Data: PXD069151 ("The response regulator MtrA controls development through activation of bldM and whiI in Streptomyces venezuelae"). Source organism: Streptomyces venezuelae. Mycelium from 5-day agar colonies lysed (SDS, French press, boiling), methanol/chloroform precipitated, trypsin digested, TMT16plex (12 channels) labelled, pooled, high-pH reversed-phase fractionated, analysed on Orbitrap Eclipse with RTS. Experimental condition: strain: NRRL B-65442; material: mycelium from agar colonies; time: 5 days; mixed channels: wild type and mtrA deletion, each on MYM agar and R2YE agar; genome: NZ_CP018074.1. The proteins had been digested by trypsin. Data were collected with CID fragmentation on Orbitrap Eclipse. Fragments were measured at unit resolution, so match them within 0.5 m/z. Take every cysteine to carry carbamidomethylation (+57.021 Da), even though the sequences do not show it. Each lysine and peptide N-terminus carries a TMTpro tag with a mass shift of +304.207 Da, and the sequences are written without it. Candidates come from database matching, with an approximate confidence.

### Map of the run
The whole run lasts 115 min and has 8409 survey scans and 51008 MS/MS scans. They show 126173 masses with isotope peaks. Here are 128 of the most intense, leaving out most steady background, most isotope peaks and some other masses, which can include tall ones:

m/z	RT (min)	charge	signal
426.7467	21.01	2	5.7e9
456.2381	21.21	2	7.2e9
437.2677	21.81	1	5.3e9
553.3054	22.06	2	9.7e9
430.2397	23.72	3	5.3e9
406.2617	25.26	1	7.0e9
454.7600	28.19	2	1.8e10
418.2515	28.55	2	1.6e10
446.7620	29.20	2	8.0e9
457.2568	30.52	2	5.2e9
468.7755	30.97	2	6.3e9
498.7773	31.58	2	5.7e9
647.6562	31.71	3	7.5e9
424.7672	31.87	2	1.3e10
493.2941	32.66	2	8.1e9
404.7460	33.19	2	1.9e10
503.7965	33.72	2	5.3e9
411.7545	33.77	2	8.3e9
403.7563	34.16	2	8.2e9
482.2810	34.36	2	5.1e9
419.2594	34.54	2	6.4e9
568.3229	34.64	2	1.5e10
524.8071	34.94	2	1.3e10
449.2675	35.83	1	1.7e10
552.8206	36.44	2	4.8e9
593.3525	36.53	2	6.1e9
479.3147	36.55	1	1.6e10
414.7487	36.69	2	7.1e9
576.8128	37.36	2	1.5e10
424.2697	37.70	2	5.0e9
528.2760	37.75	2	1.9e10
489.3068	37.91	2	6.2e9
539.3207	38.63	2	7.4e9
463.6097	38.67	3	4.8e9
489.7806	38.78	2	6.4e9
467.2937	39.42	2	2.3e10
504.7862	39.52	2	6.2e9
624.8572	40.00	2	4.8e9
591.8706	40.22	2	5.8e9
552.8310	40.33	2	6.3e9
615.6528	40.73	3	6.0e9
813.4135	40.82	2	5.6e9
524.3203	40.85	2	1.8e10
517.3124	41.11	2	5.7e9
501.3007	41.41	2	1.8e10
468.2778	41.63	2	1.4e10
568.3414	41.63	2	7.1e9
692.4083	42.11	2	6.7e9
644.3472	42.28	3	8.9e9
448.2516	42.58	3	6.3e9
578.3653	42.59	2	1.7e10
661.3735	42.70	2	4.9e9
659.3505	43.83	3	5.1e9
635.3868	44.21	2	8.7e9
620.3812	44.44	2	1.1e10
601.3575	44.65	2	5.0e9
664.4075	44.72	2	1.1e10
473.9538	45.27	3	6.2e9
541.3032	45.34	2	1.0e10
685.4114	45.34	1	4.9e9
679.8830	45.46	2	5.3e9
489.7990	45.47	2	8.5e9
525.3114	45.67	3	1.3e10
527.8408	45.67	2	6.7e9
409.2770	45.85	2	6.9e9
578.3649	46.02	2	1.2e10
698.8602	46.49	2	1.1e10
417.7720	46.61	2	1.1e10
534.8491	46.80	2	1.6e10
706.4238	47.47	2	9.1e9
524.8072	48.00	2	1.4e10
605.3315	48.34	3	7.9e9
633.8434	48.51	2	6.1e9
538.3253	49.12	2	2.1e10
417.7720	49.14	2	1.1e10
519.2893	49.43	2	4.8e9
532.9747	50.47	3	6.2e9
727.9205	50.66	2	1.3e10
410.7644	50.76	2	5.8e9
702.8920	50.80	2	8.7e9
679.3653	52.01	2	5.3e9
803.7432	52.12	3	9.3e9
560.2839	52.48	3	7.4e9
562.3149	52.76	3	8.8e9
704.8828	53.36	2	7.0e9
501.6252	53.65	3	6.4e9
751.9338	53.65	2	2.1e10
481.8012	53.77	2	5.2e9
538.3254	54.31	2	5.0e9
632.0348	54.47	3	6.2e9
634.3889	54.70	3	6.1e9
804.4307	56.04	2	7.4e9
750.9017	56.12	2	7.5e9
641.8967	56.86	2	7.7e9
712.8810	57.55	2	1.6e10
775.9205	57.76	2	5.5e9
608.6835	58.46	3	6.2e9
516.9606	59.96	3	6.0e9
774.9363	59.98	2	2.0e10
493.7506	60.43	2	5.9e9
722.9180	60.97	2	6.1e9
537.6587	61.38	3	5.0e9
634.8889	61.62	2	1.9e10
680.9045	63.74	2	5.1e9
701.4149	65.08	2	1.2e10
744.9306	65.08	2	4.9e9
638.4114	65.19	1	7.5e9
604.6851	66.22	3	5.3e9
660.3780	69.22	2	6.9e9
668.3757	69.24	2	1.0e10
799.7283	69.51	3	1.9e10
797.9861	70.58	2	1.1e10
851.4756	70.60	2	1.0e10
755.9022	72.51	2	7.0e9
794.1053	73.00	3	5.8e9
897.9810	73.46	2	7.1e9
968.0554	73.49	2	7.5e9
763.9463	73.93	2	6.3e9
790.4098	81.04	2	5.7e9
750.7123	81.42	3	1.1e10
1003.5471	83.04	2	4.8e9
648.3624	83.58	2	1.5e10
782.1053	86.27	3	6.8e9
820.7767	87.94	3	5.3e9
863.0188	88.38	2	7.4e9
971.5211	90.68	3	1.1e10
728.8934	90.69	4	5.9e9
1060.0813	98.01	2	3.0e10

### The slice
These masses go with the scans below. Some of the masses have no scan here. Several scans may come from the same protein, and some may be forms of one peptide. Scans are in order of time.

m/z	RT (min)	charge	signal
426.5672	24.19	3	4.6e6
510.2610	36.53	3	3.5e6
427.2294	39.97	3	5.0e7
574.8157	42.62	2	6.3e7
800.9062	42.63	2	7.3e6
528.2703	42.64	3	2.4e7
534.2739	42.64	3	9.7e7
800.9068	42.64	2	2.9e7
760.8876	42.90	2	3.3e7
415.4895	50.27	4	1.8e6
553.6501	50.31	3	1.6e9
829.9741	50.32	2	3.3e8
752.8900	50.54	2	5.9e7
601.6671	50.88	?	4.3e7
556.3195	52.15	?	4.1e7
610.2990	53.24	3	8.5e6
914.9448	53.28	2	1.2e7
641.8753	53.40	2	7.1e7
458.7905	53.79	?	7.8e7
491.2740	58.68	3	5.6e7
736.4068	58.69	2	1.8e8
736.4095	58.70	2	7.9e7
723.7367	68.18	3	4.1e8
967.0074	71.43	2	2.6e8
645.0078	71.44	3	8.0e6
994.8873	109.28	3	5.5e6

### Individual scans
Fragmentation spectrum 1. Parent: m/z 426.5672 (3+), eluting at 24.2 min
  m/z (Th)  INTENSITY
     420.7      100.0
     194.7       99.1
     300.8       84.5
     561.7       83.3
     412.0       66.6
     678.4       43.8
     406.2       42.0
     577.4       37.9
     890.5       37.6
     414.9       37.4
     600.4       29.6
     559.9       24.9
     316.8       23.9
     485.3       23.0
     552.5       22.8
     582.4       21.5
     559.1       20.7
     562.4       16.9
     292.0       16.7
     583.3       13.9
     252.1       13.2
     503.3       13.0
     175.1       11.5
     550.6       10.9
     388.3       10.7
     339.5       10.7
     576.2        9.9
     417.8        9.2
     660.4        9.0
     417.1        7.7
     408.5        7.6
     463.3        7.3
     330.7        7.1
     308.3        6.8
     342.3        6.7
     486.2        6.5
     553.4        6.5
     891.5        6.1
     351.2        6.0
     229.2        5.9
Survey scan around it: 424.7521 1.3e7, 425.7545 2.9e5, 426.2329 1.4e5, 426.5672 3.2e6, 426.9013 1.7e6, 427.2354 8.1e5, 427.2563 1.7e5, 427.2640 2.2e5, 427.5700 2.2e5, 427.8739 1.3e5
Peaks accounted for: y1 175.1; y3 388.3; y3++ 194.7; y4 503.3; y4++ 252.1; y5 600.4; y5++ 300.8; y6++ 351.2; y7++ 408.5; b1 406.2; b2 463.3; b3 577.4; b4 678.4; b6 890.5; b8++ 552.5; y4-H2O 485.3; y5-H2O 582.4; y6-H2O++ 342.3; b4-H2O 660.4; b4-H2O++ 330.7; prec-H2O+++ 420.7; y4-H2O isotope 486.2; b6 isotope 891.5
Assignment: TGNTPDGRR, probability 0.99
Source protein: Formate acetyltransferase (pflB, A0A5P2ATS2)

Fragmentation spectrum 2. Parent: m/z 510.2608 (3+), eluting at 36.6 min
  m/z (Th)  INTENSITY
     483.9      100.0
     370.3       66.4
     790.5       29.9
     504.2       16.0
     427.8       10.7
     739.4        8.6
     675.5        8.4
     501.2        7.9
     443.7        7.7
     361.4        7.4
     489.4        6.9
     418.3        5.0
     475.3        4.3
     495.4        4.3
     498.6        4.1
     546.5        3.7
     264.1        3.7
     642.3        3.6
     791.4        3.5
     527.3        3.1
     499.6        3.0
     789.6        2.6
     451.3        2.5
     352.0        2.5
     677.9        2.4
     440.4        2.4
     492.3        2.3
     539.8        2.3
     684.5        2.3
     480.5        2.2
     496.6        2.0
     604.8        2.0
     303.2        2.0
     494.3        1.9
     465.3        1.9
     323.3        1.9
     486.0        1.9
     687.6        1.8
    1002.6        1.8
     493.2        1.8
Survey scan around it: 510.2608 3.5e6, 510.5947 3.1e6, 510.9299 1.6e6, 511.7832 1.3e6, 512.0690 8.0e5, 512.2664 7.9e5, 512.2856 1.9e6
Peaks accounted for: y3 440.4; y4 527.3; y5 642.3; y6 739.4; y6++ 370.3; y7++ 427.8; y8++ 492.3; b1 418.3; b2 489.4; b3 546.5; b4 675.5; b5 790.5; b7 1002.6; b10++ 677.9; y6-H2O++ 361.4; prec-H2O+++ 504.2; b5 isotope 791.4
Assignment: LAGEDPDSHQR, probability 0.99
Source protein: Catalase (DEJ51_22160, A0A5P2DMW4)

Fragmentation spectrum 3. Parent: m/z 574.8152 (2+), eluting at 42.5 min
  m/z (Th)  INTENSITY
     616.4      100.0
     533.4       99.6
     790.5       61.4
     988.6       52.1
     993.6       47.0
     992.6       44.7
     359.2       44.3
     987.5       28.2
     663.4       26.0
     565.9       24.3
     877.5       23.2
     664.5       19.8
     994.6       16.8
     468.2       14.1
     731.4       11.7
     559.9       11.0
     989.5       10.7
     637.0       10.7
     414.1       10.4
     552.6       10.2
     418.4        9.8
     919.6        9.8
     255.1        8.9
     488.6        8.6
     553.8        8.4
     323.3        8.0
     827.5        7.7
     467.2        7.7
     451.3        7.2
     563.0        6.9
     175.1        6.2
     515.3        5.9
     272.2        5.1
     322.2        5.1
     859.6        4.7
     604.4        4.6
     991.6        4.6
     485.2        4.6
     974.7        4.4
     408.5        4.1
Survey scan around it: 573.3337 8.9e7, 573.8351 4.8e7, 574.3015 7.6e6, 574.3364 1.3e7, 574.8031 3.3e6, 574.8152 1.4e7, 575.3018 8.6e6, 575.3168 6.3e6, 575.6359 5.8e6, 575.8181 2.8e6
Peaks accounted for: y1 175.1; y2 272.2; y3 359.2; y6 616.4; y7 731.4; b1 418.4; b2 533.4; b3 604.4; b5 790.5; b6 877.5; b7 974.7; b2-H2O 515.3; b6-H2O 859.6; prec-H2O++ 565.9
Assignment: LDAGESPR, probability 0.99
Source protein: UDP-glucose 4-epimerase (galE, A0A5P2AVK3)

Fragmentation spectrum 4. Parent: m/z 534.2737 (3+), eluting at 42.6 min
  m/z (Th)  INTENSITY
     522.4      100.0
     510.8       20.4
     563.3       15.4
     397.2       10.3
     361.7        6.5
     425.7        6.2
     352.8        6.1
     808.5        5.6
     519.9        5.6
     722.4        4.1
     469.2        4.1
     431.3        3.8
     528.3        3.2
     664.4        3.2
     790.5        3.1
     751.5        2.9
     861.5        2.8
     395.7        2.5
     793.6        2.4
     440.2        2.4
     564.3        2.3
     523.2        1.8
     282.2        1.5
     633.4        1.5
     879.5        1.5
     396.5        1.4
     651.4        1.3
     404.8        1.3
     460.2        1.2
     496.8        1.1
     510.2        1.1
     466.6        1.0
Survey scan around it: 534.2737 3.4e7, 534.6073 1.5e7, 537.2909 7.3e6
Peaks accounted for: y4 563.3; y5 664.4; y6 751.5; y7 808.5; y8 879.5; y8++ 440.2; b3 651.4; b4 722.4; b5 793.6; b5++ 397.2; b6++ 425.7; b7++ 469.2; y7-H2O 790.5; y8-H2O 861.5; y8-H2O++ 431.3
Assignment: VCSAAGSTPYQR, probability 0.99
Source protein: ABC transporter substrate-binding protein (DEJ47_31330, A0A5P2BN74)

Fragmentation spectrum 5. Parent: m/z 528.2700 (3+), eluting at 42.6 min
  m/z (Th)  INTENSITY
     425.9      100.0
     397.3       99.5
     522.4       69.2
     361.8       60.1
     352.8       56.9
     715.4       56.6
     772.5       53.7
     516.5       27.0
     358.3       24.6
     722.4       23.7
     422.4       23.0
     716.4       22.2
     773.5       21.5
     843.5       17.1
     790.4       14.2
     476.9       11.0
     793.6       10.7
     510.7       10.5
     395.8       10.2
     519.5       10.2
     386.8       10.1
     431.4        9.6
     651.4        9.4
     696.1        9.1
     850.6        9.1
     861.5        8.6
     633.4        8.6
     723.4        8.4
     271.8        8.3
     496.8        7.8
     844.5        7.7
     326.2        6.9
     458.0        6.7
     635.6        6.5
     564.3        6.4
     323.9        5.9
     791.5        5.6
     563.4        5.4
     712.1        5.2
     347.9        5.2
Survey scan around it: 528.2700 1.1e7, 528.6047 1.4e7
Peaks accounted for: y4 563.4; y5++ 323.9; y7 790.4; y7++ 395.8; y8 861.5; y8++ 431.4; b2 564.3; b3 651.4; b3++ 326.2; b4 722.4; b4++ 361.8; b5 793.6; b5++ 397.3; b6 850.6; b6++ 425.9; y6-H2O++ 358.3; y7-H2O++ 386.8; y8-H2O++ 422.4; y9-H2O++ 458.0; b3-H2O 633.4; b11-H2O++ 696.1; b8++ or y10++ 510.7; prec-H2O+++ 522.4; b4 isotope 723.4; y7 isotope 791.5
Assignment: VCSAAGST(-h2o)PYQR, probability 0.50; or VCSAAGS(-h2o)TPYQR, probability 0.40
Source protein: ABC transporter substrate-binding protein (DEJ47_31330, A0A5P2BN74)

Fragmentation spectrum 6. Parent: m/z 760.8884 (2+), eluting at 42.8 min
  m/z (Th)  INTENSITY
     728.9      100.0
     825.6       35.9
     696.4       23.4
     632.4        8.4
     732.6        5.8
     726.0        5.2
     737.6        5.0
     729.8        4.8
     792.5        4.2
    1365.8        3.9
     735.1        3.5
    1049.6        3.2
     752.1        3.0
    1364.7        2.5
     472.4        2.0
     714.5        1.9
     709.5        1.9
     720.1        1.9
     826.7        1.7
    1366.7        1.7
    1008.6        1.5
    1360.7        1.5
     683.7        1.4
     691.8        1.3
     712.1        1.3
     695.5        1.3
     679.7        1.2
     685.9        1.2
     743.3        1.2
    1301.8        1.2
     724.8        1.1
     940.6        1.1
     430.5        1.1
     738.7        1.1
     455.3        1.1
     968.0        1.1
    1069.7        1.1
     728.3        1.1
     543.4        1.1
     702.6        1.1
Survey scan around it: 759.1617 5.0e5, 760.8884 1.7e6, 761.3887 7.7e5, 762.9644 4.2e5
Peaks accounted for: y8 825.6; b3 696.4; b7 1049.6; prec-H2O++ 752.1; y8 isotope 826.7
Assignment: M(ox)EDPNAAPSIR, probability 0.99
Source protein: Glycerol-3-phosphate dehydrogenase (DEJ46_31740, A0A5P2AY98)

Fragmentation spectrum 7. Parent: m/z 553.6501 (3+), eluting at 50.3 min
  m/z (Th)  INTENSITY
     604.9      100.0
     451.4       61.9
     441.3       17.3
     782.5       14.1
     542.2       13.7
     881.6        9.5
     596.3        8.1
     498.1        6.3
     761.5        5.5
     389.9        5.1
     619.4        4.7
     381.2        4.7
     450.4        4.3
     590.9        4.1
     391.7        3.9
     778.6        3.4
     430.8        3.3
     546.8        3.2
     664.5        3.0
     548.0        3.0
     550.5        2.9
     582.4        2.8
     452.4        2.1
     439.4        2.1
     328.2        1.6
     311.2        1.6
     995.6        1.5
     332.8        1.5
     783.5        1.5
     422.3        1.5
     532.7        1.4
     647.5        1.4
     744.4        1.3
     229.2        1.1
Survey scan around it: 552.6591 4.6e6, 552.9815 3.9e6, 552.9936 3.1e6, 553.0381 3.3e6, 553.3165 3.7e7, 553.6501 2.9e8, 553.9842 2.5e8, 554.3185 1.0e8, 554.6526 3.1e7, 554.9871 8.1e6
Peaks accounted for: y1 451.4; y2 550.5; y3 664.5; y4 778.6; y4++ 389.9; y5++ 439.4; b4 619.4; b5 782.5; b5++ 391.7; b6 881.6; b6++ 441.3; b7 995.6; b9++ 604.9; y4-NH3 761.5; y1 isotope 452.4; b5 isotope 783.5
Assignment: EGGAYVNNVK, probability 0.99
Source protein: Tyrosine--tRNA ligase (tyrS, A0A5P2AXT8)

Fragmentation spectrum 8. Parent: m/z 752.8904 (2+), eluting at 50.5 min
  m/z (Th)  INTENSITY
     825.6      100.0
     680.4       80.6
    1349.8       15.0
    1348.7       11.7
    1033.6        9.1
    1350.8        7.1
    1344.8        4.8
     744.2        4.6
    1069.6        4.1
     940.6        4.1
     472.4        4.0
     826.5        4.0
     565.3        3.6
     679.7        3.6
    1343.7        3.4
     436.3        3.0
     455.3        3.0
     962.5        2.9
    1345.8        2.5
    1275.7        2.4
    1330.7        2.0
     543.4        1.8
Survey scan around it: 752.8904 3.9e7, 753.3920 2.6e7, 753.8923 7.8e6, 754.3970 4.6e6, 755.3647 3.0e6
Compared with scan 6, this peptide measures about 16.00 Da lighter. Shared peaks include that scan's y8. Shifted by that mass: scan 6's b3 to 680.4, b7 to 1033.6.
Peaks accounted for: y4 472.4; y5 543.4; y8 825.6; y9 940.6; y10 1069.6; b1 436.3; b2 565.3; b3 680.4; b6 962.5; b7 1033.6; b10 1330.7; y4-NH3 455.3; prec-H2O++ 744.2; y8 isotope 826.5
Assignment: MEDPNAAPSIR, probability 0.99
Source protein: Glycerol-3-phosphate dehydrogenase (DEJ46_31740, A0A5P2AY98)

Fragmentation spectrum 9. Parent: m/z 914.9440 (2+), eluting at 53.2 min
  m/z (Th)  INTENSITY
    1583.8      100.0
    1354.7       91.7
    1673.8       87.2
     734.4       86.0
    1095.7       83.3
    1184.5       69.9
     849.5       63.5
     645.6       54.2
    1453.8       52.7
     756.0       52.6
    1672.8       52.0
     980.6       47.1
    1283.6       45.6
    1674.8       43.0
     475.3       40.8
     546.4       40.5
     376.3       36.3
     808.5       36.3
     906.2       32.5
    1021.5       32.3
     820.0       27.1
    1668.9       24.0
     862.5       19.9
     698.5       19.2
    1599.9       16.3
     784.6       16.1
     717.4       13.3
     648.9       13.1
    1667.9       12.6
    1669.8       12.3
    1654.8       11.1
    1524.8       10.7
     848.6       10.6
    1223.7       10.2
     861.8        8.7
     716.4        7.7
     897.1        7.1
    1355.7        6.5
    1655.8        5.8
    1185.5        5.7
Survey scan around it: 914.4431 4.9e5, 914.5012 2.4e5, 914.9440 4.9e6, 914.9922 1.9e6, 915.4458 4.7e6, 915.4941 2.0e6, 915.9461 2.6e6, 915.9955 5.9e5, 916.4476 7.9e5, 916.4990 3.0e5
Peaks accounted for: y4 475.3; y6 734.4; y7 849.5; y9 1021.5; y10 1184.5; y11 1283.6; y12 1354.7; y13 1453.8; b1 376.3; b3 546.4; b4 645.6; b5 808.5; b7 980.6; b8 1095.7; b9 1223.7; b12 1583.8; b13 1654.8; y6-H2O 716.4; y6-NH3 717.4; b6-NH3 848.6; prec-H2O++ 906.2; y10 isotope 1185.5; y12 isotope 1355.7; b13 isotope 1655.8
Assignment: AVAVYGDDQMNDAR, probability 0.99
Source protein: Glycerol-3-phosphate dehydrogenase (DEJ46_31740, A0A5P2AY98)

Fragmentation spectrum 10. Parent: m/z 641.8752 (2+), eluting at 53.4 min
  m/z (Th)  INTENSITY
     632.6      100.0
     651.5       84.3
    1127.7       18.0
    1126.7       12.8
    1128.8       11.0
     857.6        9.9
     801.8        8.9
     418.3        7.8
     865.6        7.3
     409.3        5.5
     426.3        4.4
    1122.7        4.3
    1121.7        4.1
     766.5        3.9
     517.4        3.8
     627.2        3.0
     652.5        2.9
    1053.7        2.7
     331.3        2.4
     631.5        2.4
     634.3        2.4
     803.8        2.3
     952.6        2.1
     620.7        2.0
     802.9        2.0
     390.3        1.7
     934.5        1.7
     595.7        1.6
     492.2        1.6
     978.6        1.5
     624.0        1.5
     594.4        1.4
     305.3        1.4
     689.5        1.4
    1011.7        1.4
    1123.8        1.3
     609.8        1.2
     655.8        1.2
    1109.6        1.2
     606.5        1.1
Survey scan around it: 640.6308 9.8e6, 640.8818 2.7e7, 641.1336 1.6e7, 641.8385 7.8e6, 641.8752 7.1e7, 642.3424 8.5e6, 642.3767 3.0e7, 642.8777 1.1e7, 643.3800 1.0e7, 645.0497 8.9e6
Peaks accounted for: y4 426.3; y7 651.5; y8 766.5; y9 865.6; b1 418.3; b2 517.4; b4 689.5; b6 857.6; b8 1011.7; y4-NH3 409.3; y7-NH3 634.3; y7 isotope 652.5
Assignment: LVDGPAPGPR, probability 0.99
Source protein: Glycerol-3-phosphate dehydrogenase (DEJ46_31740, A0A5P2AY98)

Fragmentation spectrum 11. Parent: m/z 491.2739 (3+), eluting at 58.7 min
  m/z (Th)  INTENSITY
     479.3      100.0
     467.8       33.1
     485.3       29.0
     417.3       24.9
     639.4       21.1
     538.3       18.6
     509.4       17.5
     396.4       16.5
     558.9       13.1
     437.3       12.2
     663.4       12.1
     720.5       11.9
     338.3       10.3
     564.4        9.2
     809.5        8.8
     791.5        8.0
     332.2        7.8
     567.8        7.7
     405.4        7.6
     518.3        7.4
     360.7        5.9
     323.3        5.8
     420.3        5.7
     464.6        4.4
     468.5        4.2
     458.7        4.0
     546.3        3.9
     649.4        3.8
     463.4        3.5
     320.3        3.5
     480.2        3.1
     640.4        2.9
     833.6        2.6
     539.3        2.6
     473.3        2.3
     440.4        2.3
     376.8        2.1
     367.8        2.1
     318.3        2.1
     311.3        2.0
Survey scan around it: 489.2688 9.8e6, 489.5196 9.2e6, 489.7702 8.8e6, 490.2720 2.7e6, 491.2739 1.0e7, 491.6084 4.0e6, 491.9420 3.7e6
Peaks accounted for: y2 338.3; y3 437.3; y4 538.3; y5 639.4; y6++ 376.8; y7 809.5; y7++ 405.4; b3 564.4; b4 663.4; b5 720.5; b6 833.6; b6++ 417.3; b7++ 467.8; b8++ 518.3; b10++ 649.4; y3-NH3 420.3; y7-H2O 791.5; y7-H2O++ 396.4; b3-H2O 546.3; b8-H2O++ 509.4; b9-H2O++ 558.9; prec-H2O+++ 485.3; y4 isotope 539.3
Assignment: GDSVGLTTVYR, probability 0.99
Source protein: Zinc uptake regulation protein (DEJ51_10575, A0A5P2DJ67)

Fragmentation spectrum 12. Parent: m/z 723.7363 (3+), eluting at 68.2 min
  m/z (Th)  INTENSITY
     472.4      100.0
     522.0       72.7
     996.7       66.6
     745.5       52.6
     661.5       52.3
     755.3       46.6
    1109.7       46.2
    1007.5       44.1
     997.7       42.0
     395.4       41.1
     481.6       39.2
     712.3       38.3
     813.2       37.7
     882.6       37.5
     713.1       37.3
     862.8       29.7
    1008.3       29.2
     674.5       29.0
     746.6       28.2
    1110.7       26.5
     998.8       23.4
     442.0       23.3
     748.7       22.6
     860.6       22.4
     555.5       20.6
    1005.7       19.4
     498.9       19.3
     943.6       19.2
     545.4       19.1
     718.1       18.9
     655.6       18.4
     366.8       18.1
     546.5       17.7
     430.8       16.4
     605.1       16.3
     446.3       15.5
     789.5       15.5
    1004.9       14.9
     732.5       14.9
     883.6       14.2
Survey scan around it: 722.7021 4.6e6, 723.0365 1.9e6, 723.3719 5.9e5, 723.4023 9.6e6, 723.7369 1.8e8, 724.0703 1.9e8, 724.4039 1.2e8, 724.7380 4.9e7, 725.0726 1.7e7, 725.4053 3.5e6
Peaks accounted for: y4 446.3; y5 545.4; y6 674.5; y7 745.5; y8 882.6; y8++ 442.0; y9 996.7; y9++ 498.9; y10 1109.7; y10++ 555.5; y11++ 605.1; y12++ 655.6; y15++ 755.3; b4 661.5; b5 732.5; b5++ 366.8; b6 789.5; b7 860.6; b13++ 748.7; b14++ 813.2; b15++ 862.8; b8-H2O 943.6; b9-H2O++ 522.0; prec-H2O+++ 718.1; y7 isotope 746.6; y8 isotope 883.6; y9 isotope 997.7; y10 isotope 1110.7
Assignment: AAVDAGATVLNHAEVTGLR, probability 0.99
Source protein: Glycerol-3-phosphate dehydrogenase (DEJ46_31740, A0A5P2AY98)

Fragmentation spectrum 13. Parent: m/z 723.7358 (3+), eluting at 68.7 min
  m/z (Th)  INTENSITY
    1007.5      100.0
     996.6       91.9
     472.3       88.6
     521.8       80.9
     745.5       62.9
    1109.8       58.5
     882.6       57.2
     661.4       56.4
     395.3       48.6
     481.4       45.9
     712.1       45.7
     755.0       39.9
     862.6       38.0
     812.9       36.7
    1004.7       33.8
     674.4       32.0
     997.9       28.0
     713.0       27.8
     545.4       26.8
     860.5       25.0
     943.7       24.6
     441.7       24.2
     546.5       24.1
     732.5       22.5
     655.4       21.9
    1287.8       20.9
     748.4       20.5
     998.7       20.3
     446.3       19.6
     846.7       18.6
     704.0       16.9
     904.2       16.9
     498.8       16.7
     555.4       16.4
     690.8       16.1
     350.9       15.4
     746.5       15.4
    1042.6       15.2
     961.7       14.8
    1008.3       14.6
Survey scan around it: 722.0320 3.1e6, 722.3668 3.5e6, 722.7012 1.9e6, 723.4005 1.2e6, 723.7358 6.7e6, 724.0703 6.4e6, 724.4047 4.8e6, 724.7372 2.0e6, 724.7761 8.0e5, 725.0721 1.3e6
The same precursor as scan 12. The peaks in common include scan 12's y8, y8++, y9, y9++, y10, y10++, y12++ and y15++.
Peaks accounted for: y4 446.3; y5 545.4; y6 674.4; y7 745.5; y8 882.6; y8++ 441.7; y9 996.6; y9++ 498.8; y10 1109.8; y10++ 555.4; y12++ 655.4; y13++ 690.8; y15++ 755.0; b4 661.4; b5 732.5; b7 860.5; b8 961.7; b11 1287.8; b13++ 748.4; b8-H2O 943.7; b9-H2O 1042.6; b9-H2O++ 521.8; b12-H2O++ 704.0; b16-H2O++ 904.2; b14++ or y16++ 812.9; y7 isotope 746.5
Assignment: AAVDAGATVLNHAEVTGLR, probability 0.99
Source protein: Glycerol-3-phosphate dehydrogenase (DEJ46_31740, A0A5P2AY98)

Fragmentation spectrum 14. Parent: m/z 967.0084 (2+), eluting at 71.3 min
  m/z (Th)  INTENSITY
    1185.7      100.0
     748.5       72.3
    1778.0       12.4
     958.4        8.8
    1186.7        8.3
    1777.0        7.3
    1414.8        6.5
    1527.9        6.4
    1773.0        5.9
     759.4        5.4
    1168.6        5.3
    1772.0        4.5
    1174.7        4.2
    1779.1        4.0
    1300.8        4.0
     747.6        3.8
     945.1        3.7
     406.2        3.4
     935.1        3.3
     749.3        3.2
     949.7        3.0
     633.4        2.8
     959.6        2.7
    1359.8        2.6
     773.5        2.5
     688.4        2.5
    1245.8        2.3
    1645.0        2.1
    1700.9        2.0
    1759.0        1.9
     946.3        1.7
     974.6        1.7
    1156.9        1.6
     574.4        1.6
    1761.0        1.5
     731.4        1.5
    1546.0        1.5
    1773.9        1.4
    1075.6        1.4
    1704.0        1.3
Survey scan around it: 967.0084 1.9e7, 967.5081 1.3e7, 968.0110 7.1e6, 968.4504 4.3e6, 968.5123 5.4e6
Peaks accounted for: y4 574.4; y5 688.4; y6 759.4; y8 959.6; y10 1185.7; y11 1300.8; y12 1414.8; b1 406.2; b3 633.4; b4 748.5; b6 974.6; b7 1075.6; b8 1174.7; b9 1245.8; b10 1359.8; b11 1546.0; b12 1645.0; b13 1759.0; y10-NH3 1168.6; b4-NH3 731.4; prec-H2O++ 958.4; y10 isotope 1186.7
Assignment: TLNDPETVANWVNR, probability 0.99
Source protein: Tyrosine--tRNA ligase (tyrS, A0A5P2AXT8)

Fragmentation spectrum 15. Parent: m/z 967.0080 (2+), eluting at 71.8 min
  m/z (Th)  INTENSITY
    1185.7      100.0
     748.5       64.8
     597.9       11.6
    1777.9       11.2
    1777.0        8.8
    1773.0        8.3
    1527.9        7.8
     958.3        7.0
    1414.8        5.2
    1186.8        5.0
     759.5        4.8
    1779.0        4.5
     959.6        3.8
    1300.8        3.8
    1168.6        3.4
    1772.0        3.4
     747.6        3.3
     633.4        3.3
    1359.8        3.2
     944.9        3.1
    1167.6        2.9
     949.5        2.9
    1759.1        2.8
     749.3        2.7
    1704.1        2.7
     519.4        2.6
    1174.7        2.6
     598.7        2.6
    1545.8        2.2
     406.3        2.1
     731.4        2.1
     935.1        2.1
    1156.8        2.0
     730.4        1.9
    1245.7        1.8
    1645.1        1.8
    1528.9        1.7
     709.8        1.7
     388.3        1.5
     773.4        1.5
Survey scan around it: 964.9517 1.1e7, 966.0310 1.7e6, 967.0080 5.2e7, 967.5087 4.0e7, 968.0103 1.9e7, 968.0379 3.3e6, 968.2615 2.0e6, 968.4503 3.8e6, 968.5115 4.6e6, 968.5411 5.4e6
The same precursor as scan 14. The peaks in common include scan 14's b11, b12, b13, y6, y8, y10, y11 and y12.
Peaks accounted for: y3 388.3; y6 759.5; y8 959.6; y10 1185.7; y11 1300.8; y12 1414.8; b1 406.3; b2 519.4; b3 633.4; b4 748.5; b8 1174.7; b9 1245.7; b10 1359.8; b11 1545.8; b12 1645.1; b13 1759.1; y10-H2O 1167.6; y10-NH3 1168.6; b4-H2O 730.4; b4-NH3 731.4; b8-H2O 1156.8; prec-H2O++ 958.3; b4 isotope 749.3; y10 isotope 1186.8
Assignment: TLNDPETVANWVNR, probability 0.99
Source protein: Tyrosine--tRNA ligase (tyrS, A0A5P2AXT8)

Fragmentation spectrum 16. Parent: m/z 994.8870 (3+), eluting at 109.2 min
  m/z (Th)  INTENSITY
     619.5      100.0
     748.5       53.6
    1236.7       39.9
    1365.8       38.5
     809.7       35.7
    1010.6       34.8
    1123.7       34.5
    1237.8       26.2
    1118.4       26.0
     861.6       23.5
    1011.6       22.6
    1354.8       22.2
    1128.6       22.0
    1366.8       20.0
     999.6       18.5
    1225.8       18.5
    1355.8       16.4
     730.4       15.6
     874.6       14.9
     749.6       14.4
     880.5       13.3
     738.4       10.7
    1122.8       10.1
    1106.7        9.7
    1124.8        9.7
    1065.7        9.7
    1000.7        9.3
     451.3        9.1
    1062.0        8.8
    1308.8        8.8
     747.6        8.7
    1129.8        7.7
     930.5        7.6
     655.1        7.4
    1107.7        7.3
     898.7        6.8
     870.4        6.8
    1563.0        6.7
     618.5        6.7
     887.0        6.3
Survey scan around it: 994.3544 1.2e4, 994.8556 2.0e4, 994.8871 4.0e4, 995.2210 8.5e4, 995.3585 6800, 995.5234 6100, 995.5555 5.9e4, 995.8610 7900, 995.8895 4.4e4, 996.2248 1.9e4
Peaks accounted for: none
Assignment: no reliable match

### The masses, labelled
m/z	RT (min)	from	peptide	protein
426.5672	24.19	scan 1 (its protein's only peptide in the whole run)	TGNTPDGRR	pflB (rests on one peptide)
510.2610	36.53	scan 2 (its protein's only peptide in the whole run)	LAGEDPDSHQR	Catalase (A0A5P2DMW4) (rests on one peptide)
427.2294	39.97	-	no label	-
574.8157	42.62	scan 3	LDAGESPR	galE
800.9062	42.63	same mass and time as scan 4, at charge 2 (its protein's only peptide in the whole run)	VCSAAGSTPYQR	ABC transporter substrate-binding protein (A0A5P2BN74) (rests on one peptide)
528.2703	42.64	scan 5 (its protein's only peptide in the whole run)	VCSAAGST(-h2o)PYQR (site uncertain)	ABC transporter substrate-binding protein (A0A5P2BN74) (rests on one peptide)
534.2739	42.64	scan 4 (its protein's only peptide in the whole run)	VCSAAGSTPYQR	ABC transporter substrate-binding protein (A0A5P2BN74) (rests on one peptide)
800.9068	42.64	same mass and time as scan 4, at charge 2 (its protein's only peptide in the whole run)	VCSAAGSTPYQR	ABC transporter substrate-binding protein (A0A5P2BN74) (rests on one peptide)
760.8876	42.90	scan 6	M(ox)EDPNAAPSIR	Glycerol-3-phosphate dehydrogenase (A0A5P2AY98)
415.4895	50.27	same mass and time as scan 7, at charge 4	EGGAYVNNVK	tyrS
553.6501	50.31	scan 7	EGGAYVNNVK	tyrS
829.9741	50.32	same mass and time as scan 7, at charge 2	EGGAYVNNVK	tyrS
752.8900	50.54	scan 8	MEDPNAAPSIR	Glycerol-3-phosphate dehydrogenase (A0A5P2AY98)
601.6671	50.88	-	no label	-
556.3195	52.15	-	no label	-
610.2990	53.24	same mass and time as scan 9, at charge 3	AVAVYGDDQMNDAR	Glycerol-3-phosphate dehydrogenase (A0A5P2AY98)
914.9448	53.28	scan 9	AVAVYGDDQMNDAR	Glycerol-3-phosphate dehydrogenase (A0A5P2AY98)
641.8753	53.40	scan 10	LVDGPAPGPR	Glycerol-3-phosphate dehydrogenase (A0A5P2AY98)
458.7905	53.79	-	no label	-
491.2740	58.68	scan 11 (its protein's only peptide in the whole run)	GDSVGLTTVYR	Zinc uptake regulation protein (A0A5P2DJ67) (rests on one peptide)
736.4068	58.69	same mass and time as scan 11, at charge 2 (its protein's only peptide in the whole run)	GDSVGLTTVYR	Zinc uptake regulation protein (A0A5P2DJ67) (rests on one peptide)
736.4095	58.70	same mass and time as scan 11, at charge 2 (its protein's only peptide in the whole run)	GDSVGLTTVYR	Zinc uptake regulation protein (A0A5P2DJ67) (rests on one peptide)
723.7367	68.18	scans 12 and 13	AAVDAGATVLNHAEVTGLR	Glycerol-3-phosphate dehydrogenase (A0A5P2AY98)
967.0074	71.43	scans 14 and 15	TLNDPETVANWVNR	tyrS
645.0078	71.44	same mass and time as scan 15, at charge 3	TLNDPETVANWVNR	tyrS
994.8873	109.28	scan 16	no label	-

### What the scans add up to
- Scans 6, 8, 9, 10, 12 and 13: 4 peptides of Glycerol-3-phosphate dehydrogenase (DEJ46_31740, A0A5P2AY98). These scans cover residues 173-186, 194-212, 253-263 and 438-447 of its 534 residues.
- Scans 7, 14 and 15: 2 peptides of Tyrosine--tRNA ligase (tyrS, A0A5P2AXT8). These scans cover residues 87-100 and 377-386 of its 424 residues.